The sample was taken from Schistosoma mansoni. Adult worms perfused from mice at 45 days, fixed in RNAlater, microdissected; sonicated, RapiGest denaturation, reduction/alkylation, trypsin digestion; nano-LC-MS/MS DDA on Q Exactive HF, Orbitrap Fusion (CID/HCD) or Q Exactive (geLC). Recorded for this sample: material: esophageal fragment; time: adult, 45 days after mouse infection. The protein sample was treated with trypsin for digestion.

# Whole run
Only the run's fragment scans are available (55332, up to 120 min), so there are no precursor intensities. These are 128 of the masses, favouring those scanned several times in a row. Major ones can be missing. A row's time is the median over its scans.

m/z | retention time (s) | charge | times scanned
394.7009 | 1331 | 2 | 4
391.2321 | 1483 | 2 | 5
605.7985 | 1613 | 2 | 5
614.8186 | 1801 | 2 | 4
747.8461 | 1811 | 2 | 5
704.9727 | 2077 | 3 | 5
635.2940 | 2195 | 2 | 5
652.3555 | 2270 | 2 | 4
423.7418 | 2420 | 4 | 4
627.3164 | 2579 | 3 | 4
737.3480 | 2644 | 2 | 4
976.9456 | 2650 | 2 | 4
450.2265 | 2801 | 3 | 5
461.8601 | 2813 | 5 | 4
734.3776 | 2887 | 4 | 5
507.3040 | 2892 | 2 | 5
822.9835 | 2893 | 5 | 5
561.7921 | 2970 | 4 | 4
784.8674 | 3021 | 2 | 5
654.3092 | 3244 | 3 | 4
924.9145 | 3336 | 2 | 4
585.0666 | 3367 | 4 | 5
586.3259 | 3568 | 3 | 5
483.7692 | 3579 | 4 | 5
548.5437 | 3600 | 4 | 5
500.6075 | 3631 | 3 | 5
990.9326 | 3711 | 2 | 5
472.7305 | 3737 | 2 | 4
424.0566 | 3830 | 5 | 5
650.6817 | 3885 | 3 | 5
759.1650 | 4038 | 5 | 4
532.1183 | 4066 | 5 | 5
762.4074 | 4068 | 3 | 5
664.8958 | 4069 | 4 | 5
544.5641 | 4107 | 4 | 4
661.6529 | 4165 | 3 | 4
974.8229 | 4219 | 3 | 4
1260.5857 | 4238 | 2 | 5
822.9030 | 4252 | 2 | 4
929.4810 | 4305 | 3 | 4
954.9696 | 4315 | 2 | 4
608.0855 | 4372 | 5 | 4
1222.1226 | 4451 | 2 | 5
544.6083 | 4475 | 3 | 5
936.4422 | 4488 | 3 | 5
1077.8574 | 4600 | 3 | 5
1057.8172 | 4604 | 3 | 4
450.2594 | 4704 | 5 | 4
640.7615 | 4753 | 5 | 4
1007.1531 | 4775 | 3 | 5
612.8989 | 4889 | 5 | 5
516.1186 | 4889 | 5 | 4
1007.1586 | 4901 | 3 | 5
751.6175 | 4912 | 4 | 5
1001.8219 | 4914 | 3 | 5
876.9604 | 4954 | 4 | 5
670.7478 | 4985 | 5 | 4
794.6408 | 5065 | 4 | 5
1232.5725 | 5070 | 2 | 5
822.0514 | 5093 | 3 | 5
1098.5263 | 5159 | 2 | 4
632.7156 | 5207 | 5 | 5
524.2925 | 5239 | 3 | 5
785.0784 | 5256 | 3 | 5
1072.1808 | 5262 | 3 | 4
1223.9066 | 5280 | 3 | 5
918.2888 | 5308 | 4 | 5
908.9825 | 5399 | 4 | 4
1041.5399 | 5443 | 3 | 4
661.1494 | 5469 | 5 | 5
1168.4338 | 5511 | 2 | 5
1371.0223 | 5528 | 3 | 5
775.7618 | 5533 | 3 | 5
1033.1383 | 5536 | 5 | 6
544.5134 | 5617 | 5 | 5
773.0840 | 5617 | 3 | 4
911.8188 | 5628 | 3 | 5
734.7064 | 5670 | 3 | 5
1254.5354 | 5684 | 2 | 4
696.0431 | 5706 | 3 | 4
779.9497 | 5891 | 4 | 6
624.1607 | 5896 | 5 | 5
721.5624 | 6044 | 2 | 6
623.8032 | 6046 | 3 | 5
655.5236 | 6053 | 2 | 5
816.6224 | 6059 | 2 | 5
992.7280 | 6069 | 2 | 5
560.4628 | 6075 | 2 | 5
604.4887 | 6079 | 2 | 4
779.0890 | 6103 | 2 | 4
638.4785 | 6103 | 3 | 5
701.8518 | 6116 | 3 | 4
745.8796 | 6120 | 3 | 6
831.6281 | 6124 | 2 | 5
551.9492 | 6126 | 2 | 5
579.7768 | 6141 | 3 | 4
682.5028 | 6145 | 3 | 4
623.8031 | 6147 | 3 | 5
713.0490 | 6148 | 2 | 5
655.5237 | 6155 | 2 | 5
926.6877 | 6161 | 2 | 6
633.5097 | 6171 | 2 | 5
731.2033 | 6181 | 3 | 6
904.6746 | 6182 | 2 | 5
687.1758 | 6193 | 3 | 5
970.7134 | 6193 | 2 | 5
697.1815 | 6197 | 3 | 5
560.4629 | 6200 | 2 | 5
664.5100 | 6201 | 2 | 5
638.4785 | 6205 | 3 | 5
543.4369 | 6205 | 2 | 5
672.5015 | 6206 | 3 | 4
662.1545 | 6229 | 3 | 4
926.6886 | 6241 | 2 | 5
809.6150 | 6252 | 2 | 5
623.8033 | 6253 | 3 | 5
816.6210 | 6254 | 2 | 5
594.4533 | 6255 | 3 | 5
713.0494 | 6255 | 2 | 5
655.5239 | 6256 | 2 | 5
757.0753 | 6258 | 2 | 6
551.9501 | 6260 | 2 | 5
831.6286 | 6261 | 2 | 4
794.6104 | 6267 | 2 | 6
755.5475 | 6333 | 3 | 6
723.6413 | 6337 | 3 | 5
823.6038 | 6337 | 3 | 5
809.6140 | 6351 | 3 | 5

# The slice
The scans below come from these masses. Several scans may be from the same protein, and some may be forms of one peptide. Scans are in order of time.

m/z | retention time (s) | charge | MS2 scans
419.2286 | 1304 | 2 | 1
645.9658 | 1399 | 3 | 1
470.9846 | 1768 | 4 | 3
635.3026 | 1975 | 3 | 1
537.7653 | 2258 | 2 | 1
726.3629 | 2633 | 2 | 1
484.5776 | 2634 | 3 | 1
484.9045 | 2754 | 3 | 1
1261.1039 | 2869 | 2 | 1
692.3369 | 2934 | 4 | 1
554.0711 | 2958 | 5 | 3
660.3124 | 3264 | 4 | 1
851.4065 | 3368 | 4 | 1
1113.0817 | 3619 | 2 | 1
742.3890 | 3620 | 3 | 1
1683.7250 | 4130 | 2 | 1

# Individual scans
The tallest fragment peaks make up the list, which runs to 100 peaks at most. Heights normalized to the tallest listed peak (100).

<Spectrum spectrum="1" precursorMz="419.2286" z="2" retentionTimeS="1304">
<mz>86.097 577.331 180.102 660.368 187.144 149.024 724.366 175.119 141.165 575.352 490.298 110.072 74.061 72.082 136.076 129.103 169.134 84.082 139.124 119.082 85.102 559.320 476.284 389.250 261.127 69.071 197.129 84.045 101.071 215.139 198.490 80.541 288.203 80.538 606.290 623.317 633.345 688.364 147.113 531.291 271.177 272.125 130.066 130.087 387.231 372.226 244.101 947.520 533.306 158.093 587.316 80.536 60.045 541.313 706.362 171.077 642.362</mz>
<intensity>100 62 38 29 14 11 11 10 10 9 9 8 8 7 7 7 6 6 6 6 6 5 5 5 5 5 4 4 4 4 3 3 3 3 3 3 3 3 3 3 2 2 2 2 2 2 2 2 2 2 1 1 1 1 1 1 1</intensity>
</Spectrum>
Peptide call: IM[Oxidation]STTLR
Match confidence: 99%
Close rivals: none found
From: Calcium-transporting ATPase (A0A5K4EN06)
Peak assignments: immonium L/I = 86.097 | y5 = 577.331 | y6-64 = 660.368 | int TL-28 = 187.144 | y6 = 724.366 | y1 = 175.119 | y4 = 490.298 | immonium T = 74.061 | y5-18 = 559.320 | y3 = 389.250 | b2 = 261.127 | b2-64 = 197.129 | int TL = 215.139 | y2 = 288.203 | y2-17 = 271.177 | p-64^2 = 387.231 | y3-17 = 372.226 | y1-17 = 158.093 | immonium S = 60.045 | y6-18 = 706.362

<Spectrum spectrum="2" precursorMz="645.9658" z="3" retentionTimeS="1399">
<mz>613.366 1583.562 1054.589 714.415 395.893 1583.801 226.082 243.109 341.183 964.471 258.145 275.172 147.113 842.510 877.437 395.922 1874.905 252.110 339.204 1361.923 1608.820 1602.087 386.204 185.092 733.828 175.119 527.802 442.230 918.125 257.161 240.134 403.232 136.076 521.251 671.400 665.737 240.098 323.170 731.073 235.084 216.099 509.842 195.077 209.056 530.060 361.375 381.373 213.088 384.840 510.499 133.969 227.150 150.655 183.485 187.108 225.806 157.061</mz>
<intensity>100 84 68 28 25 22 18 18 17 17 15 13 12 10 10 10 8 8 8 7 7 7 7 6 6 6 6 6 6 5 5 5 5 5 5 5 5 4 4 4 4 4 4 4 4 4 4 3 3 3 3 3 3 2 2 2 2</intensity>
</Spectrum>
Peptide call: NQM[Oxidation]M[Oxidation]DTEPDKTPLQQK
Match confidence: 99%
Close rivals: none found
From: Calcium-transporting ATPase (A0A5K4EN06)
Peak assignments: y5 = 613.366 | y9 = 1054.589 | y6 = 714.415 | b2-17 = 226.082 | b2 = 243.109 | int PDK = 341.183 | y2-17 = 258.145 | y2 = 275.172 | y1 = 147.113 | y7 = 842.510 | int PLQ = 339.204 | y3-17 = 386.204 | int PD-28 = 185.092 | y9^2 = 527.802 | int PDKT = 442.230 | y2-18 = 257.161 | y3 = 403.232 | int PD = 213.088

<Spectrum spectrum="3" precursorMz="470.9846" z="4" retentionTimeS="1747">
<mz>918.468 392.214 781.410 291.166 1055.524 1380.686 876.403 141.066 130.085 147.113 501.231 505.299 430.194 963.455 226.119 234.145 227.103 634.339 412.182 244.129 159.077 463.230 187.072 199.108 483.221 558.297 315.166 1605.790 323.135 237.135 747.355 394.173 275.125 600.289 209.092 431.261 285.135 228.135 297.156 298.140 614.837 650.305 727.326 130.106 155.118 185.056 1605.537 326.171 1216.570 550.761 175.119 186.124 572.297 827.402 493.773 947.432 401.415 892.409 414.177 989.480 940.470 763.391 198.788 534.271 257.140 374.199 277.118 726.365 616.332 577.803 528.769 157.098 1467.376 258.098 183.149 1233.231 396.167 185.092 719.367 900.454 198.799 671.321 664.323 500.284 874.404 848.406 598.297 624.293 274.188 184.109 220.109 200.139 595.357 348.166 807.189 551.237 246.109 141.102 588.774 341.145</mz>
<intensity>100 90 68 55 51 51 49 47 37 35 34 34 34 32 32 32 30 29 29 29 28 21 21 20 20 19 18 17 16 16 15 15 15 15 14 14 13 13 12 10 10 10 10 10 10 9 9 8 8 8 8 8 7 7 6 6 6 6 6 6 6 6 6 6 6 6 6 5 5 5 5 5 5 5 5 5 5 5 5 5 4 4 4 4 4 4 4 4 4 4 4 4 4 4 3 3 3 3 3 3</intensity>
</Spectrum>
Peptide call: ADDKAPEVHHFEITGSK
Match confidence: 99%
Close rivals: none found
From: Calcium-transporting ATPase (A0A5K4EN06)
Peak assignments: y8 = 918.468 | y4 = 392.214 | y7 = 781.410 | y3 = 291.166 | y9 = 1055.524 | y12 = 1380.686 | y1-17 = 130.085 | y1 = 147.113 | b5 = 501.231 | y5 = 505.299 | b4 = 430.194 | b9 = 963.455 | y2 = 234.145 | int PE = 227.103 | y6 = 634.339 | b4-18 = 412.182 | int DK = 244.129 | a2 = 159.077 | int PEVH = 463.230 | b2 = 187.072 | int PE-28 = 199.108 | b5-18 = 483.221 | int DKA = 315.166 | int VH = 237.135 | int PEVHHF = 747.355 | int HH = 275.125 | int PEVHH = 600.289 | int PE-18 = 209.092 | int HF = 285.135 | int APE = 298.140 | b7 = 727.326 | int PEV = 326.171 | b10^2 = 550.761 | int HFE = 414.177 | int HF-28 = 257.140 | int FE = 277.118 | y13^2 = 726.365 | y6-18 = 616.332 | y10^2 = 577.803 | int HFE-18 = 396.167 | y8-18 = 900.454 | b11^2 = 624.293 | int KA = 200.139 | int HHFE = 551.237 | int TGS = 246.109

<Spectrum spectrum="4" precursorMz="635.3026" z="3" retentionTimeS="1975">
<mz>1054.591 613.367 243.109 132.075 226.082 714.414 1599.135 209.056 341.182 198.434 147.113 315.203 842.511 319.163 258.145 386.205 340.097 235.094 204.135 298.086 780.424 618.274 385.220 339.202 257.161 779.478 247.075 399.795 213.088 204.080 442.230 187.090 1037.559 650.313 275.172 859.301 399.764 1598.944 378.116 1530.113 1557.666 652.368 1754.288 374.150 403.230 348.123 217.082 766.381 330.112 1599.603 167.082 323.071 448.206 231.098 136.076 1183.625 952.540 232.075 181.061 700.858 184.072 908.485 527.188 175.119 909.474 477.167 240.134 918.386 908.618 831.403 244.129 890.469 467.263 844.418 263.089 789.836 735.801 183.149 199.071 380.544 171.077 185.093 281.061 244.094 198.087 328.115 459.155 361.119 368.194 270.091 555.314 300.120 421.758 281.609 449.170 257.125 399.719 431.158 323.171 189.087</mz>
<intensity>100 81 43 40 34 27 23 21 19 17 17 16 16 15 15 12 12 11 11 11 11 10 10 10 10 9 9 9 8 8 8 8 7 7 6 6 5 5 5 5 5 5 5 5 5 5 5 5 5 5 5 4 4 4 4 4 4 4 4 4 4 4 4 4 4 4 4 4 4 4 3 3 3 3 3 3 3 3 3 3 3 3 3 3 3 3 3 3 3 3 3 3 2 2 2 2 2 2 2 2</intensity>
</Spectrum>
Relative to scan 2, the neutral mass is about 31.99 Da lighter. The peaks in common include that scan's b2, y1, y2, y3, y5, y6, y7 and y9.
Peptide call: NQMMDTEPDKTPLQQK
Match confidence: 99%
Close rivals: none found
From: Calcium-transporting ATPase (A0A5K4EN06)
Peak assignments: y9 = 1054.591 | y5 = 613.367 | b2 = 243.109 | b2-17 = 226.082 | y6 = 714.414 | int PDK = 341.182 | y1 = 147.113 | y7 = 842.511 | y2-17 = 258.145 | y3-17 = 386.205 | int MM-28 = 235.094 | y3-18 = 385.220 | int PLQ = 339.202 | y2-18 = 257.161 | int MD = 247.075 | int PD = 213.088 | int PDKT = 442.230 | y9-17 = 1037.559 | y2 = 275.172 | int MMD = 378.116 | int PDKTPL = 652.368 | b3 = 374.150 | y3 = 403.230 | int MDT = 348.123 | int DT = 217.082 | int MDT-18 = 330.112 | int TE = 231.098 | y10 = 1183.625 | int MDTE = 477.167 | y14^2 = 831.403 | int DK = 244.129 | int PLQQ = 467.263 | int MM = 263.089 | int DT-18 = 199.071 | int PD-28 = 185.093 | y7^2 = 421.758 | int QQ = 257.125 | int DT-28 = 189.087

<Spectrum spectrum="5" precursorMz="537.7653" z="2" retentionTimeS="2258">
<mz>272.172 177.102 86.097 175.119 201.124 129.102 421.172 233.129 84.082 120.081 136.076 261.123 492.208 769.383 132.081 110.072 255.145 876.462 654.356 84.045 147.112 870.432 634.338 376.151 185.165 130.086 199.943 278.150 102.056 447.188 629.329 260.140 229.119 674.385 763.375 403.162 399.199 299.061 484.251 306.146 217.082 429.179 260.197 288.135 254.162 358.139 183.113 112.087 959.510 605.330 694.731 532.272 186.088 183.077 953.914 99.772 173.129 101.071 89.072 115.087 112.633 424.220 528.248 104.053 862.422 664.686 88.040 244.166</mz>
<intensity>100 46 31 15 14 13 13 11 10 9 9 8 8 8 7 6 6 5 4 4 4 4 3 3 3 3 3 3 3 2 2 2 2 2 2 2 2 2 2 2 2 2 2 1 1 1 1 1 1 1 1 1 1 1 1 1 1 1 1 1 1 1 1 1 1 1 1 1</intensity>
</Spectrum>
Peptide call: [Carbamidomethyl]-FTDAVPDPR
Match confidence: 90%
Close rivals: none found
From: Calcium-transporting ATPase (A0A5K4EN06)
Peak assignments: y2 = 272.172 | a1 = 177.102 | y1 = 175.119 | b3 = 421.172 | immonium F = 120.081 | b4 = 492.208 | y7 = 769.383 | y2-17 = 255.145 | y6 = 654.356 | y8 = 870.432 | a2 = 278.150 | b3-18 = 403.162 | y4 = 484.251 | b2 = 306.146 | int TD = 217.082 | b2-18 = 288.135 | y2-18 = 254.162 | immonium R-17 = 112.087 | immonium D = 88.040

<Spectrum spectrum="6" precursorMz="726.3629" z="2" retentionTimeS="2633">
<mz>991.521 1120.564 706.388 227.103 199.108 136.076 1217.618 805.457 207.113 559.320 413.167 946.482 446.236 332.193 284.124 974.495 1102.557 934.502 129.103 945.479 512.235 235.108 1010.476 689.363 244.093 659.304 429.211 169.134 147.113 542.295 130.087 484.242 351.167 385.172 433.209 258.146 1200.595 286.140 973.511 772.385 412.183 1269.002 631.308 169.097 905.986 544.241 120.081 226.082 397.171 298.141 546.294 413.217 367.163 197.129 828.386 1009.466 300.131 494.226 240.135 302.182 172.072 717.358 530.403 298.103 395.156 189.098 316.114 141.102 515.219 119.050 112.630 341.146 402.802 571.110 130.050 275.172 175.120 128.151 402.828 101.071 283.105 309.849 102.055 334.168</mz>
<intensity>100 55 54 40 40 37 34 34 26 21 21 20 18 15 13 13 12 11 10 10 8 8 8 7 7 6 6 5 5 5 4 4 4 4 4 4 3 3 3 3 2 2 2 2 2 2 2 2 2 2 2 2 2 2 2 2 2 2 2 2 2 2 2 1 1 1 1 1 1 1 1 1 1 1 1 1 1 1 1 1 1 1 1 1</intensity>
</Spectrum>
Peptide call: YAPEGEVFLNGQK
Match confidence: 99%
Close rivals: none found
From: Calcium-transporting ATPase (A0A5K4EN06)
Peak assignments: y9 = 991.521 | y10 = 1120.564 | y6 = 706.388 | int PE = 227.103 | int PE-28 = 199.108 | immonium Y = 136.076 | y11 = 1217.618 | y7 = 805.457 | a2 = 207.113 | y5 = 559.320 | int PEGE = 413.167 | y4 = 446.236 | y3 = 332.193 | int PEG = 284.124 | y9-17 = 974.495 | y10-18 = 1102.557 | y8 = 934.502 | y1-18 = 129.103 | int PEGEV = 512.235 | b2 = 235.108 | y6-17 = 689.363 | int PEGEVF = 659.304 | y4-17 = 429.211 | y1 = 147.113 | y5-17 = 542.295 | y1-17 = 130.087 | int GEVF = 433.209 | y2-17 = 258.146 | y11-17 = 1200.595 | int GEV = 286.140 | y9-18 = 973.511 | int AP = 169.097 | immonium F = 120.081 | int APE = 298.141 | int LNGQ = 413.217 | int NGQ = 300.131 | int NG = 172.072 | p-18^2 = 717.358 | int EGE-18 = 298.103 | int EGE = 316.114 | int AP-28 = 141.102 | y2 = 275.172 | immonium Q = 101.071 | immonium E = 102.055

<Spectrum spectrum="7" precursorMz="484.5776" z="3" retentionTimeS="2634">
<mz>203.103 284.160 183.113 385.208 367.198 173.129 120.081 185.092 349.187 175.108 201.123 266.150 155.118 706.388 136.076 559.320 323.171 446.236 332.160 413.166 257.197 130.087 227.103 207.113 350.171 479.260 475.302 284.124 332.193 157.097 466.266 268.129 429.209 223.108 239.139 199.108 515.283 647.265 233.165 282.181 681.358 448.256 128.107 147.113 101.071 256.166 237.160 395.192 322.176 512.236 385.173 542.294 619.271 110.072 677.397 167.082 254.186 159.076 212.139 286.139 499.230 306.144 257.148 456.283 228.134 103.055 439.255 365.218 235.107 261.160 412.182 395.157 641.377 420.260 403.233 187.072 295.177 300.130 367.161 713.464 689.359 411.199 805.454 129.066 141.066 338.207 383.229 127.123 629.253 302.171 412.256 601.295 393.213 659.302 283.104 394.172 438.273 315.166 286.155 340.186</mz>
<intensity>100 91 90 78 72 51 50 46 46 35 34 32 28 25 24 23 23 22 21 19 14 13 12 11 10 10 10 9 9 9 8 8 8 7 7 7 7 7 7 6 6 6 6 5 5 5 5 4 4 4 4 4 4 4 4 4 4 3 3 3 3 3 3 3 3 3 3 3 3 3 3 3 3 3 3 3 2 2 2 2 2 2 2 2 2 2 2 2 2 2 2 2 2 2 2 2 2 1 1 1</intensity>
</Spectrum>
Same neutral mass as scan 6, in a different charge state and at about the same time. Recurring here: that scan's b2, y1, y3, y4, y5, y6 and y7.
Peptide call: YAPEGEVFLNGQK
Match confidence: 99%
Close rivals: none found
From: Calcium-transporting ATPase (A0A5K4EN06)
Peak assignments: immonium F = 120.081 | y6 = 706.388 | immonium Y = 136.076 | y5 = 559.320 | y4 = 446.236 | b3 = 332.160 | y1-17 = 130.087 | a2 = 207.113 | y3 = 332.193 | y4-17 = 429.209 | b6 = 647.265 | y1 = 147.113 | immonium Q = 101.071 | y5-17 = 542.294 | a6 = 619.271 | b2 = 235.107 | y7^2 = 403.233 | y6-17 = 689.359 | y7 = 805.454 | b6-18 = 629.253 | y3-17 = 315.166

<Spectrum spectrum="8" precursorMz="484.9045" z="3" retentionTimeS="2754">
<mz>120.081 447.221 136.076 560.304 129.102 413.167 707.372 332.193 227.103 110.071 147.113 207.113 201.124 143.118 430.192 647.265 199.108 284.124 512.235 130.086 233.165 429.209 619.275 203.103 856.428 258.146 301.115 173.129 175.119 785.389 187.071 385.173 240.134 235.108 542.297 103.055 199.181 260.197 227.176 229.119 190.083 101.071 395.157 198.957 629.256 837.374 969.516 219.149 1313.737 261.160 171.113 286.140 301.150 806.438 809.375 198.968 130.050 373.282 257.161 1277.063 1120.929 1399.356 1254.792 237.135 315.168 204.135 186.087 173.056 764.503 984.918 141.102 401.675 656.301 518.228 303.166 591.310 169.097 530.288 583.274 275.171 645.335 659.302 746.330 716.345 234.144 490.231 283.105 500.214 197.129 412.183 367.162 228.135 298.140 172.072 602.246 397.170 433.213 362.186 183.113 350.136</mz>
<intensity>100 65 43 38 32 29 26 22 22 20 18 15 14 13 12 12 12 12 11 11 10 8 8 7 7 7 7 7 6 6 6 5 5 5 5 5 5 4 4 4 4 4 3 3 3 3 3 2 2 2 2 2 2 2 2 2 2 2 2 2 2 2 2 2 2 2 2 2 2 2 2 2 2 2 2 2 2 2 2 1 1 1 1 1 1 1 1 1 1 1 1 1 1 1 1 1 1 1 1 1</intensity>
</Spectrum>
Relative to scan 6, the neutral mass is about 0.98 Da heavier. The peaks in common include that scan's b2, y1, y2 and y3. Moved by the same mass: scan 6's y4 to 447.221, y5 to 560.304, y6 to 707.372, y7 to 806.438.
Peptide call: YAPEGEVFLN[Deamidated]GQK
Match confidence: 99%
Close rivals: none found
From: Calcium-transporting ATPase (A0A5K4EN06)
Peak assignments: immonium F = 120.081 | y4 = 447.221 | immonium Y = 136.076 | y5 = 560.304 | y1-18 = 129.102 | int PEGE = 413.167 | y6 = 707.372 | y3 = 332.193 | int PE = 227.103 | y1 = 147.113 | a2 = 207.113 | int EV-28 = 201.124 | y4-17 = 430.192 | b6 = 647.265 | int PE-28 = 199.108 | int PEG = 284.124 | int PEGEV = 512.235 | y1-17 = 130.086 | int FL-28 = 233.165 | y4-18 = 429.209 | a6 = 619.275 | y2-17 = 258.146 | int N[Deamidated]GQ = 301.115 | int EG = 187.071 | b2 = 235.108 | int EV = 229.119 | immonium Q = 101.071 | b6-18 = 629.256 | int FL = 261.160 | int GEV = 286.140 | y7 = 806.438 | y2-18 = 257.161 | y3-17 = 315.168 | int GQ = 186.087 | int N[Deamidated]G = 173.056 | int AP-28 = 141.102 | b5 = 518.228 | int AP = 169.097 | y2 = 275.171 | int PEGEVF = 659.302 | b7 = 746.330 | a5 = 490.231 | b5-18 = 500.214 | int APE = 298.140

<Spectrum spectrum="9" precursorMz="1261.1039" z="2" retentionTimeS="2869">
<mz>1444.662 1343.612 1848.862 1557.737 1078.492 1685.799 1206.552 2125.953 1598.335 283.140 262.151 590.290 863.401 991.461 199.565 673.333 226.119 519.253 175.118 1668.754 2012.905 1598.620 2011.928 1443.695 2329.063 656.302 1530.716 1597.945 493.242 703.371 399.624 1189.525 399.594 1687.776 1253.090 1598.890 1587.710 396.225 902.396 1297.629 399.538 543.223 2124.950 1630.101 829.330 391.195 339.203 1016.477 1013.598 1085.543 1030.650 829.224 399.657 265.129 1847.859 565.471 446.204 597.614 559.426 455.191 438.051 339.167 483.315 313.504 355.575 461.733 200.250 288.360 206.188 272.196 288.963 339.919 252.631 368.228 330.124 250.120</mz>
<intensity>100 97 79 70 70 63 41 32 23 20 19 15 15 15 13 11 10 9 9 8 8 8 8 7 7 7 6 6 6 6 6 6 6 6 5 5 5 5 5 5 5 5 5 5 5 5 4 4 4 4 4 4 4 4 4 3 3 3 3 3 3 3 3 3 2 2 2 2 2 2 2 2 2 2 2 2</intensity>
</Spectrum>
Peptide call: GPQLNYYQLTHQSQC[Carbamidomethyl]LAQESR
Match confidence: 99%
Close rivals: none found
From: a variant or close relative of Calcium-transporting ATPase (A0A5K4EN06)
Peak assignments: y12 = 1444.662 | y11 = 1343.612 | y15 = 1848.862 | y13 = 1557.737 | y9 = 1078.492 | y14 = 1685.799 | y10 = 1206.552 | y17 = 2125.953 | b3 = 283.140 | y2 = 262.151 | y5 = 590.290 | y7 = 863.401 | y8 = 991.461 | b6 = 673.333 | int PQ = 226.119 | y4 = 519.253 | y1 = 175.118 | y14-17 = 1668.754 | y16 = 2011.928 | b12 = 1443.695 | b20-18 = 2329.063 | b6-17 = 656.302 | b13 = 1530.716 | b5-17 = 493.242 | y6 = 703.371 | y10-17 = 1189.525 | b4 = 396.225 | b11-18 = 1297.629 | y3 = 391.195 | int PQL = 339.203 | b3-18 = 265.129 | int YYQ = 455.191 | a4 = 368.228

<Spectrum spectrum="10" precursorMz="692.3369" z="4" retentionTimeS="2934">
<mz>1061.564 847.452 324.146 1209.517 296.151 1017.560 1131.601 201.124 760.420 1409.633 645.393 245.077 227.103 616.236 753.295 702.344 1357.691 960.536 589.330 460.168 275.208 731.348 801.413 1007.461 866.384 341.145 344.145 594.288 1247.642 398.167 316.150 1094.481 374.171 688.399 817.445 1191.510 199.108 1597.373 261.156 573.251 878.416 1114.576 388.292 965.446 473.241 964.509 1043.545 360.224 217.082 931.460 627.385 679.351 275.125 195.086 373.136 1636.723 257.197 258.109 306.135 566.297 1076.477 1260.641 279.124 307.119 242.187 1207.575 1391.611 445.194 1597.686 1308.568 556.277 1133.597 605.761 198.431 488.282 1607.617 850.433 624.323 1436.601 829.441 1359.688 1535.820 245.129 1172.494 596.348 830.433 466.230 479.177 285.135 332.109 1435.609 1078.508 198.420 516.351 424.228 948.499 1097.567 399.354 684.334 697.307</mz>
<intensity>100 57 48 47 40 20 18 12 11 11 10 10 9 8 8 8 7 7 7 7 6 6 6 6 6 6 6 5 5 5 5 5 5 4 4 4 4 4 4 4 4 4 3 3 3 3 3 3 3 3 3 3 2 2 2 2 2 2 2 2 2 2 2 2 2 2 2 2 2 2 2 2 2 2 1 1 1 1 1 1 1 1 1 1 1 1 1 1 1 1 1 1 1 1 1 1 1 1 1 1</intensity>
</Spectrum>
Peptide call: TVDEVLHHFESDPENGLSDEQIKK
Match confidence: 99%
Close rivals: none found
From: Calcium-transporting ATPase (A0A5K4EN06)
Peak assignments: y7 = 847.452 | y9 = 1017.560 | y10 = 1131.601 | b2 = 201.124 | y6 = 760.420 | b12 = 1409.633 | y5 = 645.393 | y12 = 1357.691 | y8 = 960.536 | int SDEQ = 460.168 | y2 = 275.208 | b15-18^2 = 866.384 | int PEN = 341.145 | int VDE = 344.145 | int PENG = 398.167 | b3 = 316.150 | y10-17 = 1114.576 | y3 = 388.292 | b8 = 931.460 | y5-18 = 627.385 | y12^2 = 679.351 | int DEQ = 373.136 | y2-18 = 257.197 | y11 = 1260.641 | b10 = 1207.575 | b12-18 = 1391.611 | b4 = 445.194 | y7-18 = 829.441 | y7-17 = 830.433 | int FESD = 479.177 | int ESD = 332.109 | y4 = 516.351 | y7^2 = 424.228
Likely also present: HWPFEVTQVGGK, charge 2, m/z 692.85; its peaks: y3 = 261.156 | b2 = 324.146 | y4 = 360.224 | y5 = 488.282 | y6 = 589.330 | y7 = 688.399 | b5 = 697.307 | y8 = 817.445 | y9 = 964.509 | y10 = 1061.564 | y11 = 1247.642

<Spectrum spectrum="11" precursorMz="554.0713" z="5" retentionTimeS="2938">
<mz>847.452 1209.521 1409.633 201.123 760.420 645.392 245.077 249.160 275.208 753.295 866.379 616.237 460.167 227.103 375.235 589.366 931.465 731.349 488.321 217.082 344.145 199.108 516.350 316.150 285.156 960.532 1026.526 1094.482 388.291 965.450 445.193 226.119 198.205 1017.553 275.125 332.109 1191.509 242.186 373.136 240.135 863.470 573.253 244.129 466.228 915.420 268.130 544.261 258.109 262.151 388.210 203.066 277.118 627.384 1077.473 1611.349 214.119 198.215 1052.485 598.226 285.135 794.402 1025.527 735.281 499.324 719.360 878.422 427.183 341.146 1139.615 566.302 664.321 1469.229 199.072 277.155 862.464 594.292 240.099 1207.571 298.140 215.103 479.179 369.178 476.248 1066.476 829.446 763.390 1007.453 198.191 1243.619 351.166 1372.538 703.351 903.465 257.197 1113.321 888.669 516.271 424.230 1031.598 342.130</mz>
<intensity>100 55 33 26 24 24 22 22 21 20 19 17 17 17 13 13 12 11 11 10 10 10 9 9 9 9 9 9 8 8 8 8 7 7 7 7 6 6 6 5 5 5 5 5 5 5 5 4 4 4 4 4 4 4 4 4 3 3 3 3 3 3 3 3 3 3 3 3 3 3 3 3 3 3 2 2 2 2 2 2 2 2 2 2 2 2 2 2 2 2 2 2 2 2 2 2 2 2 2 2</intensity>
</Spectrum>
The same neutral mass as scan 10, at another charge and at about the same time. Recurring here: that scan's y3, y4, y5, y6, y7, y7^2, y8 and y9.
Peptide call: TVDEVLHHFESDPENGLSDEQIKK
Match confidence: 99%
Close rivals: none found
From: Calcium-transporting ATPase (A0A5K4EN06)
Peak assignments: y7 = 847.452 | b12 = 1409.633 | b2 = 201.123 | y6 = 760.420 | y5 = 645.392 | int DE = 245.077 | y2 = 275.208 | b15-18^2 = 866.379 | int SDEQ = 460.167 | int PE = 227.103 | b8 = 931.465 | int ES = 217.082 | int VDE = 344.145 | int PE-28 = 199.108 | y4 = 516.350 | b3 = 316.150 | y8 = 960.532 | y3 = 388.291 | b4 = 445.193 | y9 = 1017.553 | int HH = 275.125 | int ESD = 332.109 | int IK = 242.186 | int DEQ = 373.136 | b5 = 544.261 | int EQ = 258.109 | int LHH = 388.210 | int SD = 203.066 | int FE = 277.118 | y5-18 = 627.384 | int HF = 285.135 | b7 = 794.402 | y4-17 = 499.324 | b4-18 = 427.183 | int PEN = 341.146 | y10^2 = 566.302 | int ES-18 = 199.072 | int EQ-18 = 240.099 | b10 = 1207.571 | b3-18 = 298.140 | int VD = 215.103 | int FESD = 479.179 | y7-18 = 829.446 | y11-17 = 1243.619 | a8 = 903.465 | y2-18 = 257.197 | y7^2 = 424.230 | int DPE = 342.130
Likely also present: NVAPILHFYESQNK, charge 3, m/z 553.96; its peaks: b2 = 214.119 | b3 = 285.156 | y4 = 476.248 | y7 = 915.420 | y8 = 1052.485

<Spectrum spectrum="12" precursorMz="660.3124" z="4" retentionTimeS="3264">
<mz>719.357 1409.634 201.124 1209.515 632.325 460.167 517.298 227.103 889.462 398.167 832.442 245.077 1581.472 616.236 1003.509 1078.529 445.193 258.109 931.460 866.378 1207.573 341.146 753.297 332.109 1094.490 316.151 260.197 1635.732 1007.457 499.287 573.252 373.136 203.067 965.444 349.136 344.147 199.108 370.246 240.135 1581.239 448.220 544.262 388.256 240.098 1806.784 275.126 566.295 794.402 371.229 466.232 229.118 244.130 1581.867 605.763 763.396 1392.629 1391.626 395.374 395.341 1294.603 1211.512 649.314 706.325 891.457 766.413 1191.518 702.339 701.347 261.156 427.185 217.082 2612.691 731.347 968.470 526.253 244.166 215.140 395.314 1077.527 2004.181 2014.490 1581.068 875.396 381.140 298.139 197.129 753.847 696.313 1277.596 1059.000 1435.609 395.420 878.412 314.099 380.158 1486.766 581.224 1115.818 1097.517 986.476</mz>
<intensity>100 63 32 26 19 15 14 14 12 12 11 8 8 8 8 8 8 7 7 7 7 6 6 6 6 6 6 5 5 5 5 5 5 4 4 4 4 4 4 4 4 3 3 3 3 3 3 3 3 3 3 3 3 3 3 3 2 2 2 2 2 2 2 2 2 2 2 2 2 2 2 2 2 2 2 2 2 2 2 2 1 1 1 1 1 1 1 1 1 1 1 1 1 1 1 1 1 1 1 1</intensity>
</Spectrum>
Against scan 10, the neutral mass is about 128.10 Da lighter. The peaks in common include scan 10's b2, b3, b4, b8, b10 and b12. Moved by the same mass: that scan's y3 to 260.197 (y2 here), y4 to 388.256 (y3 here), y5 to 517.298 (y4 here), y6 to 632.325 (y5 here), y7 to 719.357 (y6 here).
Peptide call: TVDEVLHHFESDPENGLSDEQIK
Match confidence: 99%
Close rivals: none found
From: Calcium-transporting ATPase (A0A5K4EN06)
Peak assignments: y6 = 719.357 | b12 = 1409.634 | b2 = 201.124 | y5 = 632.325 | int SDEQ = 460.167 | y4 = 517.298 | int PE = 227.103 | y8 = 889.462 | int PENG = 398.167 | y7 = 832.442 | int DE = 245.077 | y9 = 1003.509 | b9 = 1078.529 | b4 = 445.193 | int EQ = 258.109 | b8 = 931.460 | b15-18^2 = 866.378 | b10 = 1207.573 | int PEN = 341.146 | int ESD = 332.109 | b3 = 316.151 | y2 = 260.197 | b14 = 1635.732 | y4-18 = 499.287 | int DEQ = 373.136 | int SD = 203.067 | int VDE = 344.147 | int PE-28 = 199.108 | y3-18 = 370.246 | b5 = 544.262 | y3 = 388.256 | int EQ-18 = 240.098 | b16 = 1806.784 | int HH = 275.126 | b7 = 794.402 | y3-17 = 371.229 | b8^2 = 466.232 | int EV = 229.118 | b12-18 13C = 1392.629 | b12-18 = 1391.626 | b11 = 1294.603 | a7 = 766.413 | y6-17 = 702.339 | y6-18 = 701.347 | b4-18 = 427.185 | int ES = 217.082 | b5-18 = 526.253 | b15^2 = 875.396 | b3-18 = 298.139 | b13^2 = 753.847 | b12-18^2 = 696.313 | int ESD-18 = 314.099 | y19^2 = 1097.517 | y9-17 = 986.476

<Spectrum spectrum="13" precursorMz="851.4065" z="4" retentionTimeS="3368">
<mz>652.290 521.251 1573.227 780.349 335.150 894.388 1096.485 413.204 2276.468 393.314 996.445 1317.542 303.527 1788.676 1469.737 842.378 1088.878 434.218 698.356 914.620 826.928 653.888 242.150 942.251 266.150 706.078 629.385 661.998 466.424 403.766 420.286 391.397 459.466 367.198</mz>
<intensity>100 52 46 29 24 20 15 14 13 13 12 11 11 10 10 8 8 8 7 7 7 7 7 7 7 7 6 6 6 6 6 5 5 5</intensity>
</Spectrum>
Peptide call: SLPSVETLGC[Carbamidomethyl]TSVIC[Carbamidomethyl]SDKTGTLTTNQMSVC[Carbamidomethyl]R
Match confidence: 60%
Close rivals: anything else [40%]
From: Calcium-transporting ATPase (A0A5K4EN06), if the peptide is right
Peak assignments: y5 = 652.290 | y4 = 521.251 | y6 = 780.349 | y2 = 335.150 | y7 = 894.388 | y9 = 1096.485 | int PSVE = 413.204 | y3 = 434.218 | b4-18 = 367.198

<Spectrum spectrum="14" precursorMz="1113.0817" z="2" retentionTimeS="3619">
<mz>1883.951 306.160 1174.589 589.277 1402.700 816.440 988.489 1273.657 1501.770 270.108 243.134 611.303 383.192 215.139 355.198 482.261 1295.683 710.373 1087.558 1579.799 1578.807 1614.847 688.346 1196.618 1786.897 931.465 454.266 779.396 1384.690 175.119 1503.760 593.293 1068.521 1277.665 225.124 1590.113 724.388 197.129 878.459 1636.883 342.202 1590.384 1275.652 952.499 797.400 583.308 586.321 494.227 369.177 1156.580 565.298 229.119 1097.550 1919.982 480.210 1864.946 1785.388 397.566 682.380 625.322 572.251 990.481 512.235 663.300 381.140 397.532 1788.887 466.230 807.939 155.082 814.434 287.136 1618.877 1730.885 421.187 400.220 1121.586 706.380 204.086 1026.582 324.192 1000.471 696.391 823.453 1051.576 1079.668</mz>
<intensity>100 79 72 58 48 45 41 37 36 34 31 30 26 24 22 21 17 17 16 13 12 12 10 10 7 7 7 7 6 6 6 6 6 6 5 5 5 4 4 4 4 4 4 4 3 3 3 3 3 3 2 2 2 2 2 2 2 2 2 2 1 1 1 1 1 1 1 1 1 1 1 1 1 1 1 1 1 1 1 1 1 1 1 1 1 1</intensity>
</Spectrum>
Peptide call: ELVPGDIVEVSVGDKVPADMR
Match confidence: 99%
Close rivals: none found
From: Calcium-transporting ATPase (A0A5K4EN06)
Peak assignments: y18 = 1883.951 | y2 = 306.160 | y11 = 1174.589 | y5 = 589.277 | y13 = 1402.700 | y7 = 816.440 | y9 = 988.489 | y12 = 1273.657 | y14 = 1501.770 | int PGD = 270.108 | b2 = 243.134 | b6 = 611.303 | int PGDI = 383.192 | a2 = 215.139 | int PGDIV = 482.261 | y10 = 1087.558 | y15 = 1614.847 | y6 = 688.346 | y17 = 1786.897 | y8 = 931.465 | y13-18 = 1384.690 | y1 = 175.119 | b6-18 = 593.293 | b2-18 = 225.124 | b7 = 724.388 | int VP = 197.129 | b16 = 1636.883 | b3 = 342.202 | b9 = 952.499 | a6 = 583.308 | int VPGD = 369.177 | y11-18 = 1156.580 | int DI = 229.119 | b19 = 1919.982 | y5-17 = 572.251 | int PG = 155.082 | b16-18 = 1618.877 | y3 = 421.187 | int VGDK = 400.220 | b7-18 = 706.380 | b3-18 = 324.192 | a7 = 696.391 | b8 = 823.453 | b10 = 1051.576

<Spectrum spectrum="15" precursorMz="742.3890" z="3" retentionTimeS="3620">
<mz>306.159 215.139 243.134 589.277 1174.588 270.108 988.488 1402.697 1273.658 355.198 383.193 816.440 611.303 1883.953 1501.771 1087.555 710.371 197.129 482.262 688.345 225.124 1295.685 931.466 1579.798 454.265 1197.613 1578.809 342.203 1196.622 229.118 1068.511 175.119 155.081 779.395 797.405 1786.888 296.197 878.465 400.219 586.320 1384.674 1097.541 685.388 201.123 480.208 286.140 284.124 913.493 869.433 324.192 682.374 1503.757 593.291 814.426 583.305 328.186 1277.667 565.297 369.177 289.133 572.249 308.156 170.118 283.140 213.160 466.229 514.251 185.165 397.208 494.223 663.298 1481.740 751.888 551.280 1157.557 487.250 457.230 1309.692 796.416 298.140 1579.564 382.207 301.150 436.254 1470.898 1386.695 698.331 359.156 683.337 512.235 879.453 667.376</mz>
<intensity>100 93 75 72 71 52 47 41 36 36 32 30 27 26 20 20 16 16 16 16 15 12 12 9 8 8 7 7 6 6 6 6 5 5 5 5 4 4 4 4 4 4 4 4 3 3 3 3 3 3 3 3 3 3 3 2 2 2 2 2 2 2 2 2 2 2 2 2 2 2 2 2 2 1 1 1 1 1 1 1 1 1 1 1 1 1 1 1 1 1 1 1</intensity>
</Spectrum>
The same neutral mass as scan 14, at another charge and at about the same time. Shared peaks include that scan's y9, y10, y11, y12, y13, y14, y17 and y18.
Peptide call: ELVPGDIVEVSVGDKVPADMR
Match confidence: 99%
Close rivals: none found
From: Calcium-transporting ATPase (A0A5K4EN06)
Peak assignments: y2 = 306.159 | a2 = 215.139 | b2 = 243.134 | y5 = 589.277 | y11 = 1174.588 | int PGD = 270.108 | y9 = 988.488 | y13 = 1402.697 | y12 = 1273.658 | int PGDI = 383.193 | y7 = 816.440 | b6 = 611.303 | y18 = 1883.953 | y14 = 1501.771 | y10 = 1087.555 | int VP = 197.129 | int PGDIV = 482.262 | y6 = 688.345 | b2-18 = 225.124 | y8 = 931.466 | b3 = 342.203 | int DI = 229.118 | y1 = 175.119 | int PG = 155.081 | y17 = 1786.888 | int VGDK = 400.219 | int DI-28 = 201.123 | y5-18^2 = 286.140 | int PAD = 284.124 | b3-18 = 324.192 | b6-18 = 593.291 | a6 = 583.305 | int DIV = 328.186 | int VPGD = 369.177 | y2-17 = 289.133 | y5-17 = 572.249 | int LV = 213.160 | int LV-28 = 185.165 | y11-17 = 1157.557 | y8-18^2 = 457.230 | int GDK = 301.150 | int SVGD = 359.156

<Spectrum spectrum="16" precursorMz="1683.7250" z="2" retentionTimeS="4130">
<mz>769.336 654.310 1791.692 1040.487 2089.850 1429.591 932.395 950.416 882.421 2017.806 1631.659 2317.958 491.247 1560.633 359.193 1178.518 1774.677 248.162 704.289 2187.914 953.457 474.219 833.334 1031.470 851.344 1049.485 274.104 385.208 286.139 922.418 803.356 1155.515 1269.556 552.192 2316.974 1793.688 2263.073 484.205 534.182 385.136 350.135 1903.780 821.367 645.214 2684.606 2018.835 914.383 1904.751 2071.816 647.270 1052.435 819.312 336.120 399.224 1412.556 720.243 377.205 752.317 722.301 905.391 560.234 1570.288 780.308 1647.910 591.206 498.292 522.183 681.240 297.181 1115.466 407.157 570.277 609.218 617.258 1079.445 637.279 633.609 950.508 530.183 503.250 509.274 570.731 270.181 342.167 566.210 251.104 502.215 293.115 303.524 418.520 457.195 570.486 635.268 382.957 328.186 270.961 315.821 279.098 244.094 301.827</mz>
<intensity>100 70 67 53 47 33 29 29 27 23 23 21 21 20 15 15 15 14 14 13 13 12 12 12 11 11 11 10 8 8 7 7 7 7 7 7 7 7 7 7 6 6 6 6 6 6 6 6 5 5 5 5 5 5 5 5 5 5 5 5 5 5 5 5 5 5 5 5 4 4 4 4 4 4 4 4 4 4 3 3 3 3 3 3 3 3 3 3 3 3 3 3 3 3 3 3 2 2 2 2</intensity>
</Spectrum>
Peptide call: VESGEYDGLVEVANIC[Carbamidomethyl]AMC[Carbamidomethyl]NDSAIDYNETK
Match confidence: 98%
Close rivals: none found
From: Calcium-transporting ATPase (A0A5K4EN06)
Peak assignments: y6 = 769.336 | y5 = 654.310 | y15 = 1791.692 | y9 = 1040.487 | y18 = 2089.850 | y12 = 1429.591 | b9-18 = 932.395 | b9 = 950.416 | y7 = 882.421 | y14 = 1631.659 | y20 = 2317.958 | y4 = 491.247 | y13 = 1560.633 | y3-18 = 359.193 | b11 = 1178.518 | y15-17 = 1774.677 | y2 = 248.162 | y8 = 953.457 | y4-17 = 474.219 | b10-18 = 1031.470 | b10 = 1049.485 | int ESG = 274.104 | int DGLV = 385.208 | int DGL = 286.139 | a9 = 922.418 | y10 = 1155.515 | y11 = 1269.556 | b5-18 = 484.205 | int GEY = 350.135 | y17 = 2018.835 | y16 = 1904.751 | y18-18 = 2071.816 | b6-18 = 647.270 | b8-18 = 819.312 | int YDG = 336.120 | int GLVE = 399.224 | y12-17 = 1412.556 | y3 = 377.205 | y6-17 = 752.317 | b7 = 780.308 | int DYNE = 522.183 | int YNE = 407.157 | y5-17 = 637.279 | int GLV = 270.181 | int YD-28 = 251.104 | b5 = 502.215 | int EY = 293.115 | int VEV = 328.186 | int YD = 279.098 | int NE = 244.094

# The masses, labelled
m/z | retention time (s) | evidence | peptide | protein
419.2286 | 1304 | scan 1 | IM[Oxidation]STTLR | Calcium-transporting ATPase (A0A5K4EN06)
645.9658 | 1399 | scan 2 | NQM[Oxidation]M[Oxidation]DTEPDKTPLQQK | Calcium-transporting ATPase (A0A5K4EN06)
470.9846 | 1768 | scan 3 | ADDKAPEVHHFEITGSK | Calcium-transporting ATPase (A0A5K4EN06)
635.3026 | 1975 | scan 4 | NQMMDTEPDKTPLQQK | Calcium-transporting ATPase (A0A5K4EN06)
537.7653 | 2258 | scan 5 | [Carbamidomethyl]-FTDAVPDPR | Calcium-transporting ATPase (A0A5K4EN06)
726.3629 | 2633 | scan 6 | YAPEGEVFLNGQK | Calcium-transporting ATPase (A0A5K4EN06)
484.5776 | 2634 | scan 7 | YAPEGEVFLNGQK | Calcium-transporting ATPase (A0A5K4EN06)
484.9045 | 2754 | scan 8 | YAPEGEVFLN[Deamidated]GQK | Calcium-transporting ATPase (A0A5K4EN06)
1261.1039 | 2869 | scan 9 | GPQLNYYQLTHQSQC[Carbamidomethyl]LAQESR | a variant or close relative of Calcium-transporting ATPase (A0A5K4EN06)
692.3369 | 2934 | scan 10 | TVDEVLHHFESDPENGLSDEQIKK | Calcium-transporting ATPase (A0A5K4EN06)
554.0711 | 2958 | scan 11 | TVDEVLHHFESDPENGLSDEQIKK | Calcium-transporting ATPase (A0A5K4EN06)
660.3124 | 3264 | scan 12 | TVDEVLHHFESDPENGLSDEQIK | Calcium-transporting ATPase (A0A5K4EN06)
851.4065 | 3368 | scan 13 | SLPSVETLGC[Carbamidomethyl]TSVIC[Carbamidomethyl]SDKTGTLTTNQMSVC[Carbamidomethyl]R (uncertain) | Calcium-transporting ATPase (A0A5K4EN06), if the peptide is right
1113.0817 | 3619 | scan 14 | ELVPGDIVEVSVGDKVPADMR | Calcium-transporting ATPase (A0A5K4EN06)
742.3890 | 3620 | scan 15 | ELVPGDIVEVSVGDKVPADMR | Calcium-transporting ATPase (A0A5K4EN06)
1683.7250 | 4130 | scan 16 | VESGEYDGLVEVANIC[Carbamidomethyl]AMC[Carbamidomethyl]NDSAIDYNETK | Calcium-transporting ATPase (A0A5K4EN06)

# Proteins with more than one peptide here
- Scans 1, 2, 3, 4, 5, 6, 7, 8, 9, 10, 11, 12, 14, 15 and 16: 10 peptides of Calcium-transporting ATPase (A0A5K4EN06) or of its close relatives. Scan 13 may belong here too.